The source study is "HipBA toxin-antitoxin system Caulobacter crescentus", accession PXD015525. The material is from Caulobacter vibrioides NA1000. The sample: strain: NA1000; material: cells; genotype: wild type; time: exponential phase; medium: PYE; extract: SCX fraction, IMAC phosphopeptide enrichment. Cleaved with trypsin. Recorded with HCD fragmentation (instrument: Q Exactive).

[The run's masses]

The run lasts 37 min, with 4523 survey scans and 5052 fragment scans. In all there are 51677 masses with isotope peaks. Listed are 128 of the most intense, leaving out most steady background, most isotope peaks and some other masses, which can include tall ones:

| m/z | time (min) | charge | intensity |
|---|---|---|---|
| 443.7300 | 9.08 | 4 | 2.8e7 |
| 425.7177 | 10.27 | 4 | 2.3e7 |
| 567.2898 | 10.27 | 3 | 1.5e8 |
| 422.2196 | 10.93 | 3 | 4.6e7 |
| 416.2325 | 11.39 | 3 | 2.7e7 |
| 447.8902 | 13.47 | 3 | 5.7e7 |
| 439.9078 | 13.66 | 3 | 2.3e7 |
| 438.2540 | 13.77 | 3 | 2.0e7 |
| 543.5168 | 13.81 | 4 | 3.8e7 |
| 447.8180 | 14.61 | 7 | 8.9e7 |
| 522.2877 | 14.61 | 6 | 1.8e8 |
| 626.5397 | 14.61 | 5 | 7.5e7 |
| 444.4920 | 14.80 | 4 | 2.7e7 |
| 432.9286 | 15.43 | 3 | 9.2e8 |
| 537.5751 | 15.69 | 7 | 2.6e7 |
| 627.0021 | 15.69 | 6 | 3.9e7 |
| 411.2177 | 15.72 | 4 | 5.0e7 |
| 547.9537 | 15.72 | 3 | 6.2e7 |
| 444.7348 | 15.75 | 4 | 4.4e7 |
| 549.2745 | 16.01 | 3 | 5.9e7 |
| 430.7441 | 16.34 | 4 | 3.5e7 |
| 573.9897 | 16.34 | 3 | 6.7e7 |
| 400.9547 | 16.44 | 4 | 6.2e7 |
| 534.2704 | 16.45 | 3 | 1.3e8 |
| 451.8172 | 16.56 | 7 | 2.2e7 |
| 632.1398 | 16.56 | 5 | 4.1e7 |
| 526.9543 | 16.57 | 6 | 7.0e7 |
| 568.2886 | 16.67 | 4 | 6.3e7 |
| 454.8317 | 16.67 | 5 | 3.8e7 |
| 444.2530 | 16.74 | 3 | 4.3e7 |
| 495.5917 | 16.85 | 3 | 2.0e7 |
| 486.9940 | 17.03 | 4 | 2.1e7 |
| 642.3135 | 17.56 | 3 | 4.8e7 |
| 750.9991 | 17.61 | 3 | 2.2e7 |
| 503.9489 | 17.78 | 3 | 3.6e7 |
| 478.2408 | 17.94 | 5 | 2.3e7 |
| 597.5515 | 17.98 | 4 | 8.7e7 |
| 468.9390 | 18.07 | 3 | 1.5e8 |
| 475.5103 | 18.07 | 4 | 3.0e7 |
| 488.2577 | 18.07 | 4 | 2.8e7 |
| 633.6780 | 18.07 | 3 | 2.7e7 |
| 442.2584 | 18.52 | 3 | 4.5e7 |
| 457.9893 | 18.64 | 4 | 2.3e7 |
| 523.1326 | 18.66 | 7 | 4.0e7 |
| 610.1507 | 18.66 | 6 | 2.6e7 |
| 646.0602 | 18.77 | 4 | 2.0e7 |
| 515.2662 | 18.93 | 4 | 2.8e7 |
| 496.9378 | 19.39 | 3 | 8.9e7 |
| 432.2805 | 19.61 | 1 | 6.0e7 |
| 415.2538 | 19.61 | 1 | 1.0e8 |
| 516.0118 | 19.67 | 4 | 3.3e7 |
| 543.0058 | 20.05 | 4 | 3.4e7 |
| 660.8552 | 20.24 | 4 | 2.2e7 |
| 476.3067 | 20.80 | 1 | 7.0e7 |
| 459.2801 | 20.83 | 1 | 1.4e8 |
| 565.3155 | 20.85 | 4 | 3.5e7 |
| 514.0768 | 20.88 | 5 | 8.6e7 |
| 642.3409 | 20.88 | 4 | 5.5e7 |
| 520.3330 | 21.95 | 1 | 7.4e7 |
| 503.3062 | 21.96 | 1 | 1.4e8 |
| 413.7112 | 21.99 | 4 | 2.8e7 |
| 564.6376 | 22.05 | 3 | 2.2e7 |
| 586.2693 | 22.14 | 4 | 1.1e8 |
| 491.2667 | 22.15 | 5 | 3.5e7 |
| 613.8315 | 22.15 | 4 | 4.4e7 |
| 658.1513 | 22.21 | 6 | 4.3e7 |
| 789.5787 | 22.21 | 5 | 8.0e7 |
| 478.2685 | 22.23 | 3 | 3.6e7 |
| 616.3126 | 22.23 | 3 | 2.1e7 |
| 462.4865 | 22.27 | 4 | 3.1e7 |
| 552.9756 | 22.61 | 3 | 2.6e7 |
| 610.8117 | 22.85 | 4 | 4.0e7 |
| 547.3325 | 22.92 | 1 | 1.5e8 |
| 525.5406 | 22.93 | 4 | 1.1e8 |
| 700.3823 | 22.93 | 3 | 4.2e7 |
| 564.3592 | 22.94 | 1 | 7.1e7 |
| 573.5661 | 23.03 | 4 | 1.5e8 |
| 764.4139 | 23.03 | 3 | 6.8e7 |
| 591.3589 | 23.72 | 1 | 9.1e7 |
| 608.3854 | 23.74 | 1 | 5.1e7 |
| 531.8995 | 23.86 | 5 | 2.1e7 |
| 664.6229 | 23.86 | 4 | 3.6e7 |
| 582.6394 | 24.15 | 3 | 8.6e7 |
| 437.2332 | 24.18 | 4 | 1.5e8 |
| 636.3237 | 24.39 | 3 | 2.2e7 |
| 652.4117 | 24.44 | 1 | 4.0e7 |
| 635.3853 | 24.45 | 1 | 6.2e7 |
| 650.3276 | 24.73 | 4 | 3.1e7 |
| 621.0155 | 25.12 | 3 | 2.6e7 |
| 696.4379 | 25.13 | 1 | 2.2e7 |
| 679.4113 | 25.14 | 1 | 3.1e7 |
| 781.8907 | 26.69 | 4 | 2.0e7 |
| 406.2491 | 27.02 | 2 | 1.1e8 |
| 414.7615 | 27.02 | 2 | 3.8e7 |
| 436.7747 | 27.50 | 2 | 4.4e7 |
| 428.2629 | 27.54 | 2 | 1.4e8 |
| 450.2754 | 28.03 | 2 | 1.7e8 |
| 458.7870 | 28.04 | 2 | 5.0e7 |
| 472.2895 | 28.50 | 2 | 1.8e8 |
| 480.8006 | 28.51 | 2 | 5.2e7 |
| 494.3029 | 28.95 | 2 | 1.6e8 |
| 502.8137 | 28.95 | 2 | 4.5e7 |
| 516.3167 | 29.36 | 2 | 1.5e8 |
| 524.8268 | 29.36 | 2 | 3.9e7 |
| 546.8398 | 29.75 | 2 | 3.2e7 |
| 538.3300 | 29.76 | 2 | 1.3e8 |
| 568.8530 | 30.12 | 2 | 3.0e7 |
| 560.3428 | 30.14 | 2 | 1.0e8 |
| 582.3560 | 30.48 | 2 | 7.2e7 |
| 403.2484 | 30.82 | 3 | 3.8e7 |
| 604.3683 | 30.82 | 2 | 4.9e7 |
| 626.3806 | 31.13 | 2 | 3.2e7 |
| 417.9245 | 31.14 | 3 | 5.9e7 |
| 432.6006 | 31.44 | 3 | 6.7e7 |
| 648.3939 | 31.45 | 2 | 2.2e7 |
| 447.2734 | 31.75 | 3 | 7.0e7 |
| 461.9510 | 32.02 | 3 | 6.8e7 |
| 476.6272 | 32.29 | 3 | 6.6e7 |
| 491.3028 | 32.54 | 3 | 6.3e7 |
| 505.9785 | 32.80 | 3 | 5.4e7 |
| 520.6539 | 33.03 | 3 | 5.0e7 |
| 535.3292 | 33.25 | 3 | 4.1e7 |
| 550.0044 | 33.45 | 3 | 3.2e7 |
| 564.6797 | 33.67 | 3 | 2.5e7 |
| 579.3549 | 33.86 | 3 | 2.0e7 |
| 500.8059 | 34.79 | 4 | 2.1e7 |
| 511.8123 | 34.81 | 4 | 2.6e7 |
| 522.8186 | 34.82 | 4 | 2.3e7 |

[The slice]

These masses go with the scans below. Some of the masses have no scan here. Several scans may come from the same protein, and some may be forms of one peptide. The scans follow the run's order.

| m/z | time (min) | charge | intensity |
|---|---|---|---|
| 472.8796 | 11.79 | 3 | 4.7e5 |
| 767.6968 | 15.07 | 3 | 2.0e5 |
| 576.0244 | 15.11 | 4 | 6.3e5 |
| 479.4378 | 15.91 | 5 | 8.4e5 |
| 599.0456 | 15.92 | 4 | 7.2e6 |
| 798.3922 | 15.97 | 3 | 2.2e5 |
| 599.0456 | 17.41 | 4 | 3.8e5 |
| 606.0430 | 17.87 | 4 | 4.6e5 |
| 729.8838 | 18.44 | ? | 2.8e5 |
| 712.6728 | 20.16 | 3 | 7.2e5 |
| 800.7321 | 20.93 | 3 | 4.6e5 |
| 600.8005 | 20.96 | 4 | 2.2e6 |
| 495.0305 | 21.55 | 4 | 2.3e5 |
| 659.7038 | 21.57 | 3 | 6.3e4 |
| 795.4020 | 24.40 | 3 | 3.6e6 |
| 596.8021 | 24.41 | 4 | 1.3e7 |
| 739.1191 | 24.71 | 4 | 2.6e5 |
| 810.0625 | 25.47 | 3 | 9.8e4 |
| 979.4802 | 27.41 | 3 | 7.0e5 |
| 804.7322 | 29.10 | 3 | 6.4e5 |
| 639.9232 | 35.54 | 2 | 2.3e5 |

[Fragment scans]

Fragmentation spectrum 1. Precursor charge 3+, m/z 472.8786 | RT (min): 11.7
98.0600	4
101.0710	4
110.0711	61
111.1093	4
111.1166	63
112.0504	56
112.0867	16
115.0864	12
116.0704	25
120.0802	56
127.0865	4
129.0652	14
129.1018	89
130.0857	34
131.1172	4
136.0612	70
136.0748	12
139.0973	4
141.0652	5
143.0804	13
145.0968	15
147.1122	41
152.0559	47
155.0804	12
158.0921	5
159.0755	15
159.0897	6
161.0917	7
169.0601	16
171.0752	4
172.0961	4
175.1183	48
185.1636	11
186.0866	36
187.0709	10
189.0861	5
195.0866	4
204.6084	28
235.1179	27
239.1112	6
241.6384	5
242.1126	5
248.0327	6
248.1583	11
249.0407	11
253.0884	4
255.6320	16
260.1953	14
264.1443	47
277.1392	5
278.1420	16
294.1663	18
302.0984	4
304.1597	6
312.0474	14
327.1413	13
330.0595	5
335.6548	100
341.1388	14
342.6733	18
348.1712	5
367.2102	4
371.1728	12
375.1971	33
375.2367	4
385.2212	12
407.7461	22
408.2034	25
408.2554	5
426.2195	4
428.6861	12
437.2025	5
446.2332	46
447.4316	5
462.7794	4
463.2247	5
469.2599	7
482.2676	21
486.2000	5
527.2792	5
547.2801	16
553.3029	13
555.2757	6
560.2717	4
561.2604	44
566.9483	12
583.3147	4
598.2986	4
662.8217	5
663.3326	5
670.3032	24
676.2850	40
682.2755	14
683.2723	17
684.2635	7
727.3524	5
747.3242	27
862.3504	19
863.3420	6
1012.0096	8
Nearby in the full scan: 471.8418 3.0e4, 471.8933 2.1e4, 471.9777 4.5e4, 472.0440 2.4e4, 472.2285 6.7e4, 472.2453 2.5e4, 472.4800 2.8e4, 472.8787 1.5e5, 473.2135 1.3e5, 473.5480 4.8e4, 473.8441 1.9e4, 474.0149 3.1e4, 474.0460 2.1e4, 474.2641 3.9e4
Peaks accounted for: 110.0711 (imm H); 112.0867 (imm R-NH3); 120.0802 (imm F); 158.0921 (y1-NH3+); 175.1183 (y1+); 204.6084 (b3++); 277.1392 (b2-NH3+); 278.1420 (b4++); 294.1663 (b2+); 302.0984 (int DAD); 304.1597 (y2+); 327.1413 (b5-NH3++); 335.6548 (b5++); 371.1728 (b6++); 375.1971 (y3+); 428.6861 (b7++); 446.2332 (y4+); 486.2000 (b8++); 527.2792 (a4+); 555.2757 (b4+); 561.2604 (y5+); 670.3032 (b5+); 676.2850 (y6+); 747.3242 (y7+); 862.3504 (y8+)
Candidate: RHNFDADDAAER (99%)
From: Uncharacterized protein (CCNA_01717, A0A0H3C8N0)

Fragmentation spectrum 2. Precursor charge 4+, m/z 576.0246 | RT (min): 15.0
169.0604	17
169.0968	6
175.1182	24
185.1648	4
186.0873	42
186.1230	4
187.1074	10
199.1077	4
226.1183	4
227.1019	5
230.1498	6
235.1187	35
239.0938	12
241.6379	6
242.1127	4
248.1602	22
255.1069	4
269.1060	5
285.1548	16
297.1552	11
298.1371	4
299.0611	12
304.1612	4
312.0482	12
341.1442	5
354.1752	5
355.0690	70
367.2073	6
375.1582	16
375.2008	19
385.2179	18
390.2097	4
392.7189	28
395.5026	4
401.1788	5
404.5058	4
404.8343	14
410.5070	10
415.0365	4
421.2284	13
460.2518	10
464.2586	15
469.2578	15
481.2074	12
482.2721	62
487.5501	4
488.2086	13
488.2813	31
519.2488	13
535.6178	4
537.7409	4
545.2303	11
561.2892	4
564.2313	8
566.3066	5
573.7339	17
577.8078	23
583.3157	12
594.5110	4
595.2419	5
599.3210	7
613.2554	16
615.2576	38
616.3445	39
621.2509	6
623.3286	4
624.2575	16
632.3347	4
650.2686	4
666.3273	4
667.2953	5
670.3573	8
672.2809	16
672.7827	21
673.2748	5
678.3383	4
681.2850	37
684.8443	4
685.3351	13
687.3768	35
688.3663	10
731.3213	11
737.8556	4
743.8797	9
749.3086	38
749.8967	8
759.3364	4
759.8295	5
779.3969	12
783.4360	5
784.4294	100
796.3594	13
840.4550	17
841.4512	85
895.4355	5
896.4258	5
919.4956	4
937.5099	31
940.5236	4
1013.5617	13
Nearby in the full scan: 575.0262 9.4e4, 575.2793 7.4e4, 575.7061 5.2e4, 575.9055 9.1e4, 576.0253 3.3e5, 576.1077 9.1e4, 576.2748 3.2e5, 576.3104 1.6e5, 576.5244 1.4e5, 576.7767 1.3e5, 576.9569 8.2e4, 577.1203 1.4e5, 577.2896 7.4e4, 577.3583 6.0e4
Peaks accounted for: 169.0968 (int PA); 175.1182 (y1+); 186.0873 (int GQ); 199.1077 (int PE-CO); 226.1183 (int QP); 227.1019 (int PE); 269.1060 (b2+); 297.1552 (int PAQ); 304.1612 (y2+); 341.1442 (int PEN); 354.1752 (int GPAQ); 375.1582 (b7++); 375.2008 (y3+); 392.7189 (y7++); 421.2284 (y8++); 487.5501 (b14+++); 488.2086 (b9++); 488.2813 (y4+); 545.2303 (b10++); 564.2313 (b5+); 573.7339 (b11++); 599.3210 (y5-NH3+); 613.2554 (int PENGTN); 615.2576 (b12-H2O++); 616.3445 (y5+); 621.2509 (b6+); 624.2575 (b12++); 670.3573 (y6-NH3+); 672.2809 (b13-H2O++); 672.7827 (b13-NH3++); 678.3383 (y20+++); 681.2850 (b13++); 687.3768 (y6+); 749.3086 (b7+); 759.3364 (b15++); 784.4294 (y7+); 841.4512 (y8+); 940.5236 (y9+)
Candidate: HMTGHGQPENGTNVGPAQIAER (99%)
From: beta-glucosidase (CCNA_03149, A0A0H3CBJ4)

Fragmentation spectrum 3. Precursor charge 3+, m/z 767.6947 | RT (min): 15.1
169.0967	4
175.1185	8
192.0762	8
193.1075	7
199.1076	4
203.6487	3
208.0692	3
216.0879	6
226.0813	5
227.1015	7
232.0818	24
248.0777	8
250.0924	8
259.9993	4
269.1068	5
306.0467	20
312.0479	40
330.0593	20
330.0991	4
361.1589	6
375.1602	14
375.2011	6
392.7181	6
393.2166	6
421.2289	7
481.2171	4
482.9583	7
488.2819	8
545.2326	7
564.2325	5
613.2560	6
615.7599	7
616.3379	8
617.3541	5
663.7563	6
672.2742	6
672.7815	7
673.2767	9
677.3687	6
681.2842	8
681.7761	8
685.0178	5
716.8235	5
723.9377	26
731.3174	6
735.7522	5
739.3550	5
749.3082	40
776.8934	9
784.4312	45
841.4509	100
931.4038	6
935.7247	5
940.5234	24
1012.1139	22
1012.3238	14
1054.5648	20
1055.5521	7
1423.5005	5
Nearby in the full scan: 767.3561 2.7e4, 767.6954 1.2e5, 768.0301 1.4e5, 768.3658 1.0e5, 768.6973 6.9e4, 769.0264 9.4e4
Same neutral mass as scan 2, at another charge and at about the same time. Recurring here: that scan's y3+, y4+, y5+, y7+, y7++, y8+, y8++ and y9+.
Peaks accounted for: 169.0967 (int PA); 175.1185 (y1+); 199.1076 (int PE-CO); 227.1015 (int PE); 269.1068 (b2+); 375.1602 (b7++); 375.2011 (y3+); 392.7181 (y7++); 421.2289 (y8++); 488.2819 (y4+); 545.2326 (b10++); 564.2325 (b5+); 613.2560 (int PENGTN); 616.3379 (y5+); 672.2742 (b13-H2O++); 672.7815 (b13-H2O++ M+1); 681.2842 (b13++); 749.3082 (b7+); 776.8934 (y15++); 784.4312 (y7+); 841.4509 (y8+); 940.5234 (y9+); 1054.5648 (y10+)
Candidate: HMTGHGQPENGTNVGPAQIAER (99%)
From: beta-glucosidase (CCNA_03149, A0A0H3CBJ4)

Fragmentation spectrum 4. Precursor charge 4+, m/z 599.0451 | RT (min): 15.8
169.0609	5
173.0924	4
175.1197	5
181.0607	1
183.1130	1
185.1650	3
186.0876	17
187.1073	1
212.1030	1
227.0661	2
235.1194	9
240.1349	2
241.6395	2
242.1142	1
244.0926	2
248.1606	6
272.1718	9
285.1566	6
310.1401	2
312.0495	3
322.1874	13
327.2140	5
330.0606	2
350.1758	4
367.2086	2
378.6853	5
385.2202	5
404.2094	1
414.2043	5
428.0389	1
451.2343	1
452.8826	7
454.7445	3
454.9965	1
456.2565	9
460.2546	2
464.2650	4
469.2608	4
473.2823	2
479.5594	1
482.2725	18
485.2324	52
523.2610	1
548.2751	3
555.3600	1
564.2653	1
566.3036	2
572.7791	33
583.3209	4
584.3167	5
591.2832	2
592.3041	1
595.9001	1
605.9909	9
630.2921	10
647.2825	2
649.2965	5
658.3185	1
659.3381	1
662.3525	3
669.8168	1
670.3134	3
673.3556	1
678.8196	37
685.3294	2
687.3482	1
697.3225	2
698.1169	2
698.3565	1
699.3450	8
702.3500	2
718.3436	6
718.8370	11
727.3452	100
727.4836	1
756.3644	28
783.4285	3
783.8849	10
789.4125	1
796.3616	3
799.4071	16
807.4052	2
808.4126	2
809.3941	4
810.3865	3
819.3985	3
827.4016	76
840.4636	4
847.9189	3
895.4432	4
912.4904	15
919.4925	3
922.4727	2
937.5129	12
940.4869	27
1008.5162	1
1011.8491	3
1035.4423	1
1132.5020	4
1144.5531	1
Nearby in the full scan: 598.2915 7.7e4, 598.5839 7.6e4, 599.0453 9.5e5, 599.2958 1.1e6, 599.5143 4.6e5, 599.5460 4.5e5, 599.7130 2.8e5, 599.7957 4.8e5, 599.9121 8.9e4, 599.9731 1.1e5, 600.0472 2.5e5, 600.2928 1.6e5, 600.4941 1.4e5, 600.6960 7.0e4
Peaks accounted for: 175.1197 (y1+); 244.0926 (int QD); 310.1401 (int PPD); 322.1874 (y2+); 327.2140 (b3+); 350.1758 (b6++); 378.6853 (b7++); 404.2094 (y6++); 414.2043 (b8++); 451.2343 (y3+); 452.8826 (y11+++); 456.2565 (b4+); 485.2324 (y12+++); 564.2653 (y9-NH3++); 566.3036 (b5-H2O+); 572.7791 (y9++); 584.3167 (b5+); 630.2921 (y10++); 647.2825 (int PPDHAE); 669.8168 (y11-H2O++); 678.8196 (y11++); 685.3294 (b13-NH3++); 699.3450 (b6+); 718.3436 (y12-H2O++); 718.8370 (y12-NH3++); 727.3452 (y12++); 756.3644 (b7+); 783.8849 (y13++); 799.4071 (a8+); 807.4052 (y6+); 809.3941 (b8-H2O+); 819.3985 (y14++); 827.4016 (b8+); 847.9189 (y15++); 912.4904 (a9+); 922.4727 (b9-H2O+); 940.4869 (b9+); 1144.5531 (y9+)
Candidate: RVAEQDGALPPDHAEAEREFR (99%)
From: DUF2336 domain-containing protein (CCNA_02720, A0A0H3CBC6)

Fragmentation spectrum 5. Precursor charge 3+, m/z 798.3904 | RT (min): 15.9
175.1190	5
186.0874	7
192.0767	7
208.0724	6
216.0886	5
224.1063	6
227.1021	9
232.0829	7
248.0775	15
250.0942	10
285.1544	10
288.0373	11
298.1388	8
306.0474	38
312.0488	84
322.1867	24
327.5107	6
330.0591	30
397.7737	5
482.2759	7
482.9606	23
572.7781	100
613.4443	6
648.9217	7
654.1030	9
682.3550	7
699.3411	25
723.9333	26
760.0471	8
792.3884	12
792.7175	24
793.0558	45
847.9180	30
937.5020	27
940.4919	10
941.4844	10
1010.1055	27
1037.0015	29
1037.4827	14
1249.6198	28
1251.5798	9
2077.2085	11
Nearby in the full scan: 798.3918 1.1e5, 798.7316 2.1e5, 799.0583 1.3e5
The same neutral mass as scan 4, at another charge and at about the same time. The peaks in common include that scan's b6+, b9+, y1+, y2+, y9++ and y15++.
Peaks accounted for: 175.1190 (y1+); 322.1867 (y2+); 572.7781 (y9++); 699.3411 (b6+); 792.3884 (prec-H2O+++); 792.7175 (prec-NH3+++); 793.0558 (prec-NH3+++ M+1); 847.9180 (y15++); 940.4919 (b9+); 1249.6198 (b12+)
Candidate: RVAEQDGALPPDHAEAEREFR (90%)
From: DUF2336 domain-containing protein (CCNA_02720, A0A0H3CBC6)

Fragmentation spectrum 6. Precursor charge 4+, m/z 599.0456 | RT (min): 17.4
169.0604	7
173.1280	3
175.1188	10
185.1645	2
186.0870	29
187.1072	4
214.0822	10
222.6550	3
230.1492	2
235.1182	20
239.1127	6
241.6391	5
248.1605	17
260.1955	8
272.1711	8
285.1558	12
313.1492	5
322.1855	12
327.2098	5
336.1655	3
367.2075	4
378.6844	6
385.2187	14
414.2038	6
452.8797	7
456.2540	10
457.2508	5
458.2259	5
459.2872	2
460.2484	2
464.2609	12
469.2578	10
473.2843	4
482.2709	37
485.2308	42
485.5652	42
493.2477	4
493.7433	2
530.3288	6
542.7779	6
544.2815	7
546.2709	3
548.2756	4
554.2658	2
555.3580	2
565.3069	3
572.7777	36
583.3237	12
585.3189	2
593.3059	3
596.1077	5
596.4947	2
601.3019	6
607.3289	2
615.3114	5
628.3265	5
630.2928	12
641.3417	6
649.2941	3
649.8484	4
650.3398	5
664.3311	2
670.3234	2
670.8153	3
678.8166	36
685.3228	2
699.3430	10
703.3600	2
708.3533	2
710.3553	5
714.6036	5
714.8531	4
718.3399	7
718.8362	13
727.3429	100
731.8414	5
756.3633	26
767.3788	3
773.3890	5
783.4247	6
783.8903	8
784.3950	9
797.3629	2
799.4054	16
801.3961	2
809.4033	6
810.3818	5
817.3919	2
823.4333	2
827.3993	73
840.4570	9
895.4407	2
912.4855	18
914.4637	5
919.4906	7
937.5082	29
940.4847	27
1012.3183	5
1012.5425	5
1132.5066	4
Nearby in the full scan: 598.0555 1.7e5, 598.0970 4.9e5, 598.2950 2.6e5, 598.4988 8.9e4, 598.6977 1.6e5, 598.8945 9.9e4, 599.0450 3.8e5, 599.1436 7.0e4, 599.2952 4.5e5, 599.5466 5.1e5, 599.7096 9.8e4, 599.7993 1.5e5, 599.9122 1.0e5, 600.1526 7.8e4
The same precursor as scan 4, but 2 min later. Recurring here: scan 4's y2+, y9++, y10++, y11++, y11+++, y12++, y12+++ and y13++.
Peaks accounted for: 175.1188 (y1+); 322.1855 (y2+); 327.2098 (b3+); 378.6844 (b7++); 414.2038 (b8++); 452.8797 (y11+++); 456.2540 (b4+); 485.2308 (y12+++); 485.5652 (y12+++ M+1); 572.7777 (y9++); 607.3289 (y4+); 630.2928 (y10++); 678.8166 (y11++); 685.3228 (b13-NH3++); 699.3430 (b6+); 718.3399 (y12-H2O++); 718.8362 (y12-NH3++); 727.3429 (y12++); 756.3633 (b7+); 783.8903 (y13++); 784.3950 (y13++ M+1); 799.4054 (a8+); 827.3993 (b8+); 912.4855 (a9+); 940.4847 (b9+)
Candidate: RVAEQDGALPPDHAEAEREFR (99%)
From: DUF2336 domain-containing protein (CCNA_02720, A0A0H3CBC6)

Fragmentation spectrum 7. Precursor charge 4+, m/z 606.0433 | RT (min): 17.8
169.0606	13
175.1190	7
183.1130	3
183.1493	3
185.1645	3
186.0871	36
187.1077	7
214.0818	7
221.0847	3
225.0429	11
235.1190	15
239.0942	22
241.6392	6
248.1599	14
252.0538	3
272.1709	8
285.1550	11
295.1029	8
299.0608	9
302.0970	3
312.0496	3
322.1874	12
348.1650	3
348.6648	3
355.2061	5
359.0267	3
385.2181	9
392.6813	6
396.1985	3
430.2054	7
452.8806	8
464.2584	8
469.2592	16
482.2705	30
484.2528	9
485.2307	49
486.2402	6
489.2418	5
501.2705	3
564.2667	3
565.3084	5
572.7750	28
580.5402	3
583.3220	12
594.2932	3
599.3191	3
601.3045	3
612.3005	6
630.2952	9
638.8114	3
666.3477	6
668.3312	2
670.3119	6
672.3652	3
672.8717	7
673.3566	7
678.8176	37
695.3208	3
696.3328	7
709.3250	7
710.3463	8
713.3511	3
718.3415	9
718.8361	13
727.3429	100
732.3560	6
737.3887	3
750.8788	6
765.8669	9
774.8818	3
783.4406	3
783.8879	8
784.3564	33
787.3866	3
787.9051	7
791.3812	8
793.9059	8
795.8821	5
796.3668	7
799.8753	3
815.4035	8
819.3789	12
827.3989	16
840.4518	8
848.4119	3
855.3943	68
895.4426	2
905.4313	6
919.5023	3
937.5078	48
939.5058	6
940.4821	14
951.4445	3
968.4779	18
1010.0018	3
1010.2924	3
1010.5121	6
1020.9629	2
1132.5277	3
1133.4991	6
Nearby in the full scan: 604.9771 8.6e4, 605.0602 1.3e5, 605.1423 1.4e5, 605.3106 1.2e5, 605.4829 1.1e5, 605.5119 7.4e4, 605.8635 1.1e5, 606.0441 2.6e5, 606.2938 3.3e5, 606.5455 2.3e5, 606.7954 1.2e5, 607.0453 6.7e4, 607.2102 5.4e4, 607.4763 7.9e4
Relative to scan 6, this peptide measures about 27.99 Da heavier. Shared peaks include scan 6's y1+, y2+, y9++, y10++, y11++, y11+++, y12+++ and y13++. Shifted by that mass, divided by the ion's charge: scan 6's b3+ to 355.2061, b4+ to 484.2528, b6+ to 727.3429, b7+ to 784.3564, b7++ to 392.6813.
Peaks accounted for: 175.1190 (y1+); 322.1874 (y2+); 355.2061 (b3+); 392.6813 (b7++); 452.8806 (y11+++); 484.2528 (b4+); 485.2307 (y12+++); 564.2667 (y9-NH3++); 572.7750 (y9++); 594.2932 (b5-H2O+); 612.3005 (b5+); 630.2952 (y10++); 670.3119 (y11-NH3++); 678.8176 (y11++); 709.3250 (b6-H2O+); 718.3415 (y12-H2O++); 718.8361 (y12-NH3++); 727.3429 (b6+); 774.8818 (y13-H2O++); 783.8879 (y13++); 784.3564 (b7+); 827.3989 (a8+); 855.3943 (b8+); 905.4313 (y16++); 940.4821 (a9+); 951.4445 (b9-NH3+); 968.4779 (b9+)
Candidate: [Formyl]-RVAEQDGALPPDHAEAEREFR (60%) / another sequence or form (40%)
From: DUF2336 domain-containing protein (CCNA_02720, A0A0H3CBC6), if the peptide is right

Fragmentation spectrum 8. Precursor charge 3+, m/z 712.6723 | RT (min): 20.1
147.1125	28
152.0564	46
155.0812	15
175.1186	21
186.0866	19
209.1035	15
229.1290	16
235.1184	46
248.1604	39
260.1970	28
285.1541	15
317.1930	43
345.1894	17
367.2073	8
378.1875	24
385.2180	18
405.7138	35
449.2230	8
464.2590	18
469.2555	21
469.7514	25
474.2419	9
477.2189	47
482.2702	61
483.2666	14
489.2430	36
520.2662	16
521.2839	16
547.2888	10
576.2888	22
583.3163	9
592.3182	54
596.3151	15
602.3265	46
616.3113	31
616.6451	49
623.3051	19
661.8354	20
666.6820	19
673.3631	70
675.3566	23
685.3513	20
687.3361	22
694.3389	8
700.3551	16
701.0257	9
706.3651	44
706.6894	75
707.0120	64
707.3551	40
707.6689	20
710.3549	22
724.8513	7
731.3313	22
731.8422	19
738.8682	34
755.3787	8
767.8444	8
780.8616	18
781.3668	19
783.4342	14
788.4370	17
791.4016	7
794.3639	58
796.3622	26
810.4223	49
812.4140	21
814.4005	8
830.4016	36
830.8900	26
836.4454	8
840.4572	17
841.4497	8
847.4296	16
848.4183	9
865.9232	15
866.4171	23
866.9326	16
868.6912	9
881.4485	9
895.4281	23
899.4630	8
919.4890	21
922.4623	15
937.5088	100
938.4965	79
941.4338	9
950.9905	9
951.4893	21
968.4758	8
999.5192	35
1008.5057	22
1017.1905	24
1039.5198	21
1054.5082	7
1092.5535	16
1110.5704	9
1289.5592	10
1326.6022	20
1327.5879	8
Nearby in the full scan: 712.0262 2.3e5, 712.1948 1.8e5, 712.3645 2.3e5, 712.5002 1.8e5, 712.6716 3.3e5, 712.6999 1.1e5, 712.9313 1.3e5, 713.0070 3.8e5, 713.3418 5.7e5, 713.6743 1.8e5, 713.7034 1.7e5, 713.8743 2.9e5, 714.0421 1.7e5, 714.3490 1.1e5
Peaks accounted for: none made
Candidate: no peptide assigned

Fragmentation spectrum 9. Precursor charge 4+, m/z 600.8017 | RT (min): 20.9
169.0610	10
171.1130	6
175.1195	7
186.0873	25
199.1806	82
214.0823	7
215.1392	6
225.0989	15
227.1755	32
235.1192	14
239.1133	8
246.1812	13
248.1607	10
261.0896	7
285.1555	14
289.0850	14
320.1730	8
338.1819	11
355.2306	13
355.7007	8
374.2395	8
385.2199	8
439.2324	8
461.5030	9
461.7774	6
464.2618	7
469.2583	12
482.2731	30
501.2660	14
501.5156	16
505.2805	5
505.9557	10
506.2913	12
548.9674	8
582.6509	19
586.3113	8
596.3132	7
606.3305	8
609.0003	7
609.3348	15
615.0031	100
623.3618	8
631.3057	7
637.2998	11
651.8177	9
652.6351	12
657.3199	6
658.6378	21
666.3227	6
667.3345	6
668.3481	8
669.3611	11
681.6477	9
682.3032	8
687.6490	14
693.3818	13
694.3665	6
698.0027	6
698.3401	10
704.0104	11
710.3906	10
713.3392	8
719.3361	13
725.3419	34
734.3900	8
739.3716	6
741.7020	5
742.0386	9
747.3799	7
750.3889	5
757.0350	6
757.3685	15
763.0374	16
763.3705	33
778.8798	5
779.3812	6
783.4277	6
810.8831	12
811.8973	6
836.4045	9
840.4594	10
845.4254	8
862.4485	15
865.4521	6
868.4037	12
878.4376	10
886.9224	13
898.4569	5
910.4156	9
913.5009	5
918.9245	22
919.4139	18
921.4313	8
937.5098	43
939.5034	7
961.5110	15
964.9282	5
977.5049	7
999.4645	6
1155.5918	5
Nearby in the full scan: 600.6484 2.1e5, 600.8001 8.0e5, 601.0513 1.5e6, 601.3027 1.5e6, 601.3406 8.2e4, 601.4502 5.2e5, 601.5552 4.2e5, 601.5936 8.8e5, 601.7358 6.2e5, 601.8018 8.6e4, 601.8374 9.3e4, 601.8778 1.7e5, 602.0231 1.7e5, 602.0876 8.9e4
Peaks accounted for: 199.1806 (a2+); 227.1755 (b2+); 246.1812 (y2+); 320.1730 (int LSH-H2O); 338.1819 (int LSH); 374.2395 (y4+); 439.2324 (int LSHT); 505.2805 (y5+); 606.3305 (y6+); 651.8177 (b12++); 658.6378 (y18+++); 687.6490 (y19+++); 725.3419 (y13++); 734.3900 (y7+); 763.0374 (y21+++); 763.3705 (y21+++ M+1); 810.8831 (y15++); 836.4045 (y16-CH4SO++); 845.4254 (y8-NH3+); 862.4485 (y8+); 868.4037 (y16++); 886.9224 (y17-CH4SO++); 910.4156 (y17-NH3++); 918.9245 (y17++); 961.5110 (y9+); 1155.5918 (y11+)
Candidate: ILLSHTDGNFM[Oxidation]GHVQQTMGAVK (99%)
From: thioredoxin-dependent peroxiredoxin (CCNA_01745, A0A0H3C7B2)

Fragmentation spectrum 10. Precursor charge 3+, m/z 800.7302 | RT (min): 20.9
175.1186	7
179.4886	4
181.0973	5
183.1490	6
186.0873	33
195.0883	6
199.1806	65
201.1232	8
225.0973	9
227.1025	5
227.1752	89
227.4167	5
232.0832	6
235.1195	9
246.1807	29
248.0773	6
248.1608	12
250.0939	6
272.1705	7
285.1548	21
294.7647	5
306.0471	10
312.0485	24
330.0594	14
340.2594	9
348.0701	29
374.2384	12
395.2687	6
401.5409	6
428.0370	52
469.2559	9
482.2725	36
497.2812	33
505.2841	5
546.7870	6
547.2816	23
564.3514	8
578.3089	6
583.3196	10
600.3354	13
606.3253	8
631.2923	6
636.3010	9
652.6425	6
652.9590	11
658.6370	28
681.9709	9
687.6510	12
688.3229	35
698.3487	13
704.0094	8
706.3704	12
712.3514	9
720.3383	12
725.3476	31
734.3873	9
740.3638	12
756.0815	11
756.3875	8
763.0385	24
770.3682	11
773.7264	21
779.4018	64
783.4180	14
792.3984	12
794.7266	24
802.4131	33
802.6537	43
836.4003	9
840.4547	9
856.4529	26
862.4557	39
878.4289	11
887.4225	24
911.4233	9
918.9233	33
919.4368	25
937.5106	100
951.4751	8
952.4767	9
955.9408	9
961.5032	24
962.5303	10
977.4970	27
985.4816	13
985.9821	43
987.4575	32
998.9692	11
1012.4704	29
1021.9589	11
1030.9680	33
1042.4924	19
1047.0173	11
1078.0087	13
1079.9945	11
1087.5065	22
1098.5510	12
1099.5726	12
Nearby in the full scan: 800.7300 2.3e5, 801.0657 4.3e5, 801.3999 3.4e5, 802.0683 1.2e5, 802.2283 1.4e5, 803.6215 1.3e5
Same neutral mass as scan 9, at another charge and at about the same time. The peaks in common include scan 9's y6+, y7+, y8+, y9+, y13++, y17++, y19+++ and y21+++.
Peaks accounted for: 199.1806 (a2+); 227.1752 (b2+); 246.1807 (y2+); 340.2594 (b3+); 374.2384 (y4+); 505.2841 (y5+); 564.3514 (b5+); 578.3089 (y11++); 606.3253 (y6+); 687.6510 (y19+++); 720.3383 (b13++); 725.3476 (y13++); 734.3873 (y7+); 763.0385 (y21+++); 779.4018 (prec-CH4SO+++); 794.7266 (prec-H2O+++); 862.4557 (y8+); 918.9233 (y17++); 951.4751 (b9+); 952.4767 (b9+ M+1); 961.5032 (y9+); 987.4575 (y18++); 998.9692 (y19-CH4SO++); 1021.9589 (y19-H2O++); 1030.9680 (y19++); 1042.4924 (b19++); 1078.0087 (b20++); 1087.5065 (y20++); 1098.5510 (b10+)
Candidate: ILLSHTDGNFM[Oxidation]GHVQQTMGAVK (99%)
From: thioredoxin-dependent peroxiredoxin (CCNA_01745, A0A0H3C7B2)

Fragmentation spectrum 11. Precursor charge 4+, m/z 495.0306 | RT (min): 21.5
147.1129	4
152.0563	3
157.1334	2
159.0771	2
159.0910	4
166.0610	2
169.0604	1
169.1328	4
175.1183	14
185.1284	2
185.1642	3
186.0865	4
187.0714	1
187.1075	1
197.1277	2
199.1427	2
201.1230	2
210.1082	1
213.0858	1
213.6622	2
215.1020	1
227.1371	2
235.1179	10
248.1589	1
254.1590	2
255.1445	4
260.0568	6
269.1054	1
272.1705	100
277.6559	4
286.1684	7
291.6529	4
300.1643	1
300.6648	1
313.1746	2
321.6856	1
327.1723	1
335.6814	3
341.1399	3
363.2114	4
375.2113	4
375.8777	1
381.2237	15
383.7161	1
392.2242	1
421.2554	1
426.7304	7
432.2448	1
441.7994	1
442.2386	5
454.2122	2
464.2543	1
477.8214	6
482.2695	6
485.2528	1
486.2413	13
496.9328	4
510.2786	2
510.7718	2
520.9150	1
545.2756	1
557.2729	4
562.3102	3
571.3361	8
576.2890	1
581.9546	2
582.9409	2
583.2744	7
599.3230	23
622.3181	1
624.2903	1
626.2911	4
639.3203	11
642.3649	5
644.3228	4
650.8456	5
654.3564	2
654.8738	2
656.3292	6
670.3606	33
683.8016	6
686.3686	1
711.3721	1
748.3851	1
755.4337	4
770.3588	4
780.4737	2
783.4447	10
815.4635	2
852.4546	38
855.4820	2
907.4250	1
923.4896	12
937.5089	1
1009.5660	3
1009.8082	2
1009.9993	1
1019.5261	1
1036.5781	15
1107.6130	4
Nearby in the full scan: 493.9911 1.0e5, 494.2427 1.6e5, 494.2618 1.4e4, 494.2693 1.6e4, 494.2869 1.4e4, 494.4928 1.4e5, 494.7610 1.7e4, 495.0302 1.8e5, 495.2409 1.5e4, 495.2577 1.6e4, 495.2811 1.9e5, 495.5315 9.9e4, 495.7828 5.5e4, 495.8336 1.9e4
Peaks accounted for: 157.1334 (int LA-CO); 169.1328 (int PV-CO); 175.1183 (y1+); 185.1284 (int LA); 187.1075 (int VD-CO); 197.1277 (int PV); 199.1427 (int VV); 213.0858 (int DP); 215.1020 (int VD); 254.1590 (y2-H2O+); 255.1445 (y2-NH3+); 272.1705 (y2+); 291.6529 (b6-NH3++); 300.1643 (b6++); 327.1723 (b7-NH3++); 335.6814 (b7++); 375.2113 (y10+++); 383.7161 (b8-NH3++); 392.2242 (b8++); 442.2386 (int DVAR); 464.2543 (y8++); 486.2413 (b5+); 562.3102 (y10++); 599.3230 (b6+); 642.3649 (a7+); 670.3606 (b7+); 783.4447 (b8+)
Candidate: ARGSNLALAPVVDVARDPR (90%)
From: beta-glucosidase (CCNA_03149, A0A0H3CBJ4)

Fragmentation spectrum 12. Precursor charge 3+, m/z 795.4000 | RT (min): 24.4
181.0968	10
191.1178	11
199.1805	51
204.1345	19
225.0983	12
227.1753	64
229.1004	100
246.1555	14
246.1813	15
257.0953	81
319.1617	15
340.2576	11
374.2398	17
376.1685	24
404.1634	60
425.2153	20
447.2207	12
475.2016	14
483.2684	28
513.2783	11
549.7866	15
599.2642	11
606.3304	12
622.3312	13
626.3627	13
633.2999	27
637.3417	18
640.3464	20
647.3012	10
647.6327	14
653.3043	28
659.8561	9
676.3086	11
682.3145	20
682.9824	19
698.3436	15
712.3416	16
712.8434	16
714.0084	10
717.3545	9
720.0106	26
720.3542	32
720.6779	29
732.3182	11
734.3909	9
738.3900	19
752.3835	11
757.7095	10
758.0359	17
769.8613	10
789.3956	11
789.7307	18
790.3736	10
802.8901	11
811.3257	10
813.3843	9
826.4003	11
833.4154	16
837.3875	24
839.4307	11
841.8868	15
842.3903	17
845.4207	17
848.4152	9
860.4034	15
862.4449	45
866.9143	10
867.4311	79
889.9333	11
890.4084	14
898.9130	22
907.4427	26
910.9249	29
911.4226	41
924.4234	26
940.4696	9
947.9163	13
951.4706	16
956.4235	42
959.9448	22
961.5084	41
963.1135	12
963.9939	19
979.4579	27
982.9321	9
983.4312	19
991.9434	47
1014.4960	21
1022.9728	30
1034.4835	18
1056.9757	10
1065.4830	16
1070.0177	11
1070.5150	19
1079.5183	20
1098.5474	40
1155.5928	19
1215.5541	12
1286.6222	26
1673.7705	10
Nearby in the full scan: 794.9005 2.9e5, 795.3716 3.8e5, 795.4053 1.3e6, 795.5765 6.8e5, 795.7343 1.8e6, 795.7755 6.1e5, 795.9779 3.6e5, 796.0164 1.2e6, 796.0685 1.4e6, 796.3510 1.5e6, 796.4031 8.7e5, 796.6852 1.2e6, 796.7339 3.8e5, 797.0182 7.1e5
Relative to scan 10, this peptide measures about 15.99 Da lighter. Recurring here: scan 10's b9+, b10+, y2+, y4+, y6+, y7+, y8+ and y9+. Moved by the same mass, divided by the ion's charge: that scan's b13++ to 712.3416, b19++ to 1034.4835, b20++ to 1070.0177, y13++ to 717.3545, y17++ to 910.9249.
Peaks accounted for: 199.1805 (a2+); 227.1753 (b2+); 246.1813 (y2+); 340.2576 (b3+); 374.2398 (y4+); 549.7866 (b10++); 606.3304 (y6+); 682.3145 (y19+++); 712.3416 (b13++); 712.8434 (b13++ M+1); 717.3545 (y13++); 720.0106 (y20+++); 734.3909 (y7+); 757.7095 (y21+++); 789.3956 (prec-H2O+++); 789.7307 (prec-NH3+++); 802.8901 (y15++); 845.4207 (y8-NH3+); 860.4034 (y16++); 862.4449 (y8+); 889.9333 (b16++); 910.9249 (y17++); 911.4226 (y17++ M+1); 940.4696 (b17++); 951.4706 (b9+); 961.5084 (y9+); 979.4579 (y18++); 1022.9728 (y19++); 1034.4835 (b19++); 1070.0177 (b20++); 1070.5150 (y20-H2O++); 1079.5183 (y20++); 1098.5474 (b10+); 1155.5928 (y11+); 1286.6222 (b12+)
Candidate: ILLSHTDGNFMGHVQQTMGAVK (99%)
From: thioredoxin-dependent peroxiredoxin (CCNA_01745, A0A0H3C7B2)

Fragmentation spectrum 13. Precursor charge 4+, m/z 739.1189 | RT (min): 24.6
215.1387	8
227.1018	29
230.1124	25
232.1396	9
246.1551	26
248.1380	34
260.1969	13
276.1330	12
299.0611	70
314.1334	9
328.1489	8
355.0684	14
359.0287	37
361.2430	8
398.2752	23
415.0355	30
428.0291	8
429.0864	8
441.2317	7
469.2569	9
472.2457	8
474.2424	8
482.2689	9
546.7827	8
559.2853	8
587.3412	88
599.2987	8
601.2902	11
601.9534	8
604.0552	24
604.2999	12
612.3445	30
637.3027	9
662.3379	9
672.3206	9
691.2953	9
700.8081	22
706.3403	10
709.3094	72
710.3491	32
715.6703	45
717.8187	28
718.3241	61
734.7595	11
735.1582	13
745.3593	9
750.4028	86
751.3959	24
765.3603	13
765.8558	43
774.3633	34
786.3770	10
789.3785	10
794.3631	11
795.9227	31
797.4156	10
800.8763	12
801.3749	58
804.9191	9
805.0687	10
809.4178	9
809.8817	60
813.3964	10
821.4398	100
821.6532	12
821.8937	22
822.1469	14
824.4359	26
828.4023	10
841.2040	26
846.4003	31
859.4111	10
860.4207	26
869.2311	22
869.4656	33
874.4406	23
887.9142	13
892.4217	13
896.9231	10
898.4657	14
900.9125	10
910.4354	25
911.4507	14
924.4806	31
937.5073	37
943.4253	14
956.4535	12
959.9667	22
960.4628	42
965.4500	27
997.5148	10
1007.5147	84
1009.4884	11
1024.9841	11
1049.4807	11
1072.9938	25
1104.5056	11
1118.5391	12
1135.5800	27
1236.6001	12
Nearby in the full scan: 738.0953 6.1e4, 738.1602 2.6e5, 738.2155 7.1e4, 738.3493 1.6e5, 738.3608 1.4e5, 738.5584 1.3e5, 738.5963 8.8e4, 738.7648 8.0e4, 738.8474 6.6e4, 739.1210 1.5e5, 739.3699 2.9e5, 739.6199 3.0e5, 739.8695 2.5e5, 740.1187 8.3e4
Peaks accounted for: 248.1380 (a2+); 260.1969 (y2+); 276.1330 (b2+); 314.1334 (int PSE); 328.1489 (int PET); 361.2430 (y3+); 441.2317 (int PETI); 559.2853 (y9-H2O++); 587.3412 (y5+); 709.3094 (b14-NH3++); 717.8187 (b14++); 750.4028 (y6+); 751.3959 (y13-H2O++); 765.3603 (b15-H2O++); 765.8558 (b15-NH3++); 774.3633 (b15++); 794.3631 (b8-H2O+); 800.8763 (b16-H2O++); 801.3749 (b16-NH3++); 809.8817 (b16++); 821.4398 (y7+); 859.4111 (b17++); 965.4500 (b19-NH3++); 1007.5147 (y8+); 1118.5391 (y9-NH3+); 1135.5800 (y9+)
Candidate: QFPTGHGSHATPSEIAVTQWAYPETIK (99%)
From: Creatinine amidohydrolase family protein (CCNA_03693, A0A0H3CFN8)

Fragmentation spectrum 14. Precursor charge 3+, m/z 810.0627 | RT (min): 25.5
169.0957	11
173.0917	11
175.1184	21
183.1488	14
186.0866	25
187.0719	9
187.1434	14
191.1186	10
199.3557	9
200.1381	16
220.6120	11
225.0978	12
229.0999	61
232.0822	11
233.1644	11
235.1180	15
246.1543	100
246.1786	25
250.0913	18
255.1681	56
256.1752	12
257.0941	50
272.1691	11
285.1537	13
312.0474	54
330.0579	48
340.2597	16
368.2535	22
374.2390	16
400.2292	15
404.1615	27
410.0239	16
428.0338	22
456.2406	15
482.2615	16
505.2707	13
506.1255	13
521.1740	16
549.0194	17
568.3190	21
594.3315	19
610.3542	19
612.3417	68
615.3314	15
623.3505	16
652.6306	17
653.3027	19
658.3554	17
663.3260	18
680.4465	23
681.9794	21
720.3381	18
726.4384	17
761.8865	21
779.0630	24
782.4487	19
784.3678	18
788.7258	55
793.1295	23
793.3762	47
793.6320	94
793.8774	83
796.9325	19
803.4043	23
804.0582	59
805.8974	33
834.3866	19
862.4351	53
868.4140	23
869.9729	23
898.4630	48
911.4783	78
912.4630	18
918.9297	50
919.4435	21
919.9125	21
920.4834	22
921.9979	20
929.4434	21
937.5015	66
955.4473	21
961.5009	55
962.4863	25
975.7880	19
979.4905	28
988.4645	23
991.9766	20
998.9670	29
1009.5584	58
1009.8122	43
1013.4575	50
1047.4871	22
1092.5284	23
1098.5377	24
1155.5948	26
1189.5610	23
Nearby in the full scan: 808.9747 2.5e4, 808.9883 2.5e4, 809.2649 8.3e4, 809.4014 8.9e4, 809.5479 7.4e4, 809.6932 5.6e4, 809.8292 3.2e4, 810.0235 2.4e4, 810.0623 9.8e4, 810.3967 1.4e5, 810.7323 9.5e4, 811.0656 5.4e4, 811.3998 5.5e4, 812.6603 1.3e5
Compared with scan 9, this peptide measures about 27.99 Da heavier. Shared peaks include that scan's y2+, y4+, y5+, y8+, y9+, y11+, y16++ and y17++. Moved by the same mass: scan 9's b2+ to 255.1681.
Peaks accounted for: 246.1786 (y2+); 255.1681 (b2+); 340.2597 (a3+); 368.2535 (b3+); 374.2390 (y4+); 505.2707 (y5+); 788.7258 (prec-CH4SO+++); 804.0582 (prec-H2O+++); 862.4351 (y8+); 868.4140 (y16++); 918.9297 (y17++); 961.5009 (y9+); 979.4905 (b9+); 1047.4871 (b19-H2O++); 1155.5948 (y11+)
Candidate: [Formyl]-ILLSHTDGNFM[Oxidation]GHVQQTMGAVK (90%)
From: thioredoxin-dependent peroxiredoxin (CCNA_01745, A0A0H3C7B2)

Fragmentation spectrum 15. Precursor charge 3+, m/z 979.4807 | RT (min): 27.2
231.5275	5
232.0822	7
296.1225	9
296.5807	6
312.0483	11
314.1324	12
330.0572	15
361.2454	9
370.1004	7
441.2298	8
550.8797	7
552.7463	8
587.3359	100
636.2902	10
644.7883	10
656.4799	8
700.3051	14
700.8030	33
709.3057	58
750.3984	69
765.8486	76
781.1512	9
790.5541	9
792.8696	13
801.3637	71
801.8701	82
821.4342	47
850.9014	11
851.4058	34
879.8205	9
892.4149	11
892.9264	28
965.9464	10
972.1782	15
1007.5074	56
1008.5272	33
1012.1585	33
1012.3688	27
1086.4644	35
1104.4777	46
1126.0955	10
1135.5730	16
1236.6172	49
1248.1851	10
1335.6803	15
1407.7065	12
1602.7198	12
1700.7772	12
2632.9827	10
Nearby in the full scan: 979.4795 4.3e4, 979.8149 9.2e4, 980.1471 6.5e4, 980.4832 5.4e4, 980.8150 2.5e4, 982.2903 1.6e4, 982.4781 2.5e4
Relative to scan 13, this peptide measures about 17.03 Da lighter. Shared peaks include that scan's y3+, y5+, y6+, y7+, y8+ and y9+. Moved by the same mass, divided by the ion's charge: scan 13's b14++ to 709.3057, b15++ to 765.8486, b16++ to 801.3637, b17++ to 850.9014.
Peaks accounted for: 296.1225 (int PSE-H2O); 314.1324 (int PSE); 361.2454 (y3+); 441.2298 (int PETI); 552.7463 (b11++); 587.3359 (y5+); 644.7883 (b13++); 700.3051 (b14-H2O++); 709.3057 (b14++); 750.3984 (y6+); 765.8486 (b15++); 801.3637 (b16++); 801.8701 (b16++ M+1); 821.4342 (y7+); 850.9014 (b17++); 892.4149 (b18-H2O++); 1007.5074 (y8+); 1086.4644 (b11-H2O+); 1104.4777 (b11+); 1135.5730 (y9+); 1236.6172 (y10+); 1335.6803 (y11+); 1700.7772 (b17+)
Candidate: [Gln->pyro-Glu]-QFPTGHGSHATPSEIAVTQWAYPETIK (90%)
From: Creatinine amidohydrolase family protein (CCNA_03693, A0A0H3CFN8)

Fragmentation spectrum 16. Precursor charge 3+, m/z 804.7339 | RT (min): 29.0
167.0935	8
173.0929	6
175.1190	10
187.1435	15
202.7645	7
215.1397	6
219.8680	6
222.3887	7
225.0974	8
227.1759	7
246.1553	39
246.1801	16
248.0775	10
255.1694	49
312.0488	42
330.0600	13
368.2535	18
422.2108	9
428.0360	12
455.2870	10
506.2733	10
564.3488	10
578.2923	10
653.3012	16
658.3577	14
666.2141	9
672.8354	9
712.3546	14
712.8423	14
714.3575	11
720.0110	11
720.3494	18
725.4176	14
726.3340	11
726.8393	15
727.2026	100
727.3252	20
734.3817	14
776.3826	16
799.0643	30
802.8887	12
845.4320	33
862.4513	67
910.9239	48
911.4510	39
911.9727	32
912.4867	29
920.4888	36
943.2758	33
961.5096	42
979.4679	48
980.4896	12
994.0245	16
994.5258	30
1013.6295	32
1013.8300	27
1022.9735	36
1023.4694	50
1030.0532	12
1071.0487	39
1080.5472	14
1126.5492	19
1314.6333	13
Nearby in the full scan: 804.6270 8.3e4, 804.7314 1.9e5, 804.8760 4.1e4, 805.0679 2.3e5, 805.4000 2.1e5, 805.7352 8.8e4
Relative to scan 14, this peptide measures about 15.99 Da lighter. Shared peaks include that scan's b2+, b3+, b9+, y2+, y8+ and y9+. Moved by the same mass, divided by the ion's charge: scan 14's y17++ to 910.9239.
Peaks accounted for: 227.1759 (a2+); 246.1801 (y2+); 255.1694 (b2+); 368.2535 (b3+); 422.2108 (int GHVQ); 455.2870 (b4+); 578.2923 (y11++); 720.0110 (y20+++); 720.3494 (y20+++ M+1); 726.3340 (b13++); 726.8393 (b13++ M+1); 734.3817 (y7+); 799.0643 (prec-NH3+++); 802.8887 (y15++); 845.4320 (y8-NH3+); 862.4513 (y8+); 910.9239 (y17++); 961.5096 (y9+); 979.4679 (b9+); 1022.9735 (y19++); 1023.4694 (y19++ M+1); 1080.5472 (y10-H2O+); 1126.5492 (b10+); 1314.6333 (b12+)
Candidate: [Formyl]-ILLSHTDGNFMGHVQQTMGAVK (85%) / another sequence or form (15%)
From: thioredoxin-dependent peroxiredoxin (CCNA_01745, A0A0H3C7B2)

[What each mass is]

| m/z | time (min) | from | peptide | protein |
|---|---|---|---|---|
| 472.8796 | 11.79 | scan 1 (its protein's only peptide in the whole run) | RHNFDADDAAER | Uncharacterized protein (A0A0H3C8N0) (rests on one peptide) |
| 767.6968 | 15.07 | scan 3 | HMTGHGQPENGTNVGPAQIAER | beta-glucosidase (A0A0H3CBJ4) |
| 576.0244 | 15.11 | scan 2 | HMTGHGQPENGTNVGPAQIAER | beta-glucosidase (A0A0H3CBJ4) |
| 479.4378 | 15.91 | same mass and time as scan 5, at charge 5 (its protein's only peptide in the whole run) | RVAEQDGALPPDHAEAEREFR | DUF2336 domain-containing protein (A0A0H3CBC6) (rests on one peptide) |
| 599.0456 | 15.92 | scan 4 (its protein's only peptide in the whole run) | RVAEQDGALPPDHAEAEREFR | DUF2336 domain-containing protein (A0A0H3CBC6) (rests on one peptide) |
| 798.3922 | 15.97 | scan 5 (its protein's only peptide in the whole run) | RVAEQDGALPPDHAEAEREFR | DUF2336 domain-containing protein (A0A0H3CBC6) (rests on one peptide) |
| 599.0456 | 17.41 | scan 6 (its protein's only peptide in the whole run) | RVAEQDGALPPDHAEAEREFR | DUF2336 domain-containing protein (A0A0H3CBC6) (rests on one peptide) |
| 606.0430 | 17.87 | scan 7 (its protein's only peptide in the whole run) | [Formyl]-RVAEQDGALPPDHAEAEREFR (uncertain) | DUF2336 domain-containing protein (A0A0H3CBC6), if the peptide is right (rests on one peptide) |
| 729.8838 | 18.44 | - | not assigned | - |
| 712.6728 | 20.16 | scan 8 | not assigned | - |
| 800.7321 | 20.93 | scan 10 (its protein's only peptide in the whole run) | ILLSHTDGNFM[Oxidation]GHVQQTMGAVK | thioredoxin-dependent peroxiredoxin (A0A0H3C7B2) (rests on one peptide) |
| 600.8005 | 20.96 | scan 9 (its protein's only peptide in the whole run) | ILLSHTDGNFM[Oxidation]GHVQQTMGAVK | thioredoxin-dependent peroxiredoxin (A0A0H3C7B2) (rests on one peptide) |
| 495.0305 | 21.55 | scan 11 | ARGSNLALAPVVDVARDPR | beta-glucosidase (A0A0H3CBJ4) |
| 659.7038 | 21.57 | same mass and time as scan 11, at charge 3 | ARGSNLALAPVVDVARDPR | beta-glucosidase (A0A0H3CBJ4) |
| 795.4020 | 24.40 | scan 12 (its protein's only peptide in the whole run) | ILLSHTDGNFMGHVQQTMGAVK | thioredoxin-dependent peroxiredoxin (A0A0H3C7B2) (rests on one peptide) |
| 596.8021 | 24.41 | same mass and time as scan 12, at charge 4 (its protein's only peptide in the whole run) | ILLSHTDGNFMGHVQQTMGAVK | thioredoxin-dependent peroxiredoxin (A0A0H3C7B2) (rests on one peptide) |
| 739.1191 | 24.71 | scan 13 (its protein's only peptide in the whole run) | QFPTGHGSHATPSEIAVTQWAYPETIK | Creatinine amidohydrolase family protein (A0A0H3CFN8) (rests on one peptide) |
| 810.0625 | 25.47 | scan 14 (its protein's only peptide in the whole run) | [Formyl]-ILLSHTDGNFM[Oxidation]GHVQQTMGAVK | thioredoxin-dependent peroxiredoxin (A0A0H3C7B2) (rests on one peptide) |
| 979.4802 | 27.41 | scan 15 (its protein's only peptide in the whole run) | [Gln->pyro-Glu]-QFPTGHGSHATPSEIAVTQWAYPETIK | Creatinine amidohydrolase family protein (A0A0H3CFN8) (rests on one peptide) |
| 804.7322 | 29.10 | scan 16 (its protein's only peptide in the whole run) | [Formyl]-ILLSHTDGNFMGHVQQTMGAVK | thioredoxin-dependent peroxiredoxin (A0A0H3C7B2) (rests on one peptide) |
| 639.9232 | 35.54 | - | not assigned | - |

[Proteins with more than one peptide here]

- Scans 2, 3 and 11: 2 peptides of beta-glucosidase (CCNA_03149, A0A0H3CBJ4). These scans cover residues 202-220 and 264-285 of its 806 residues.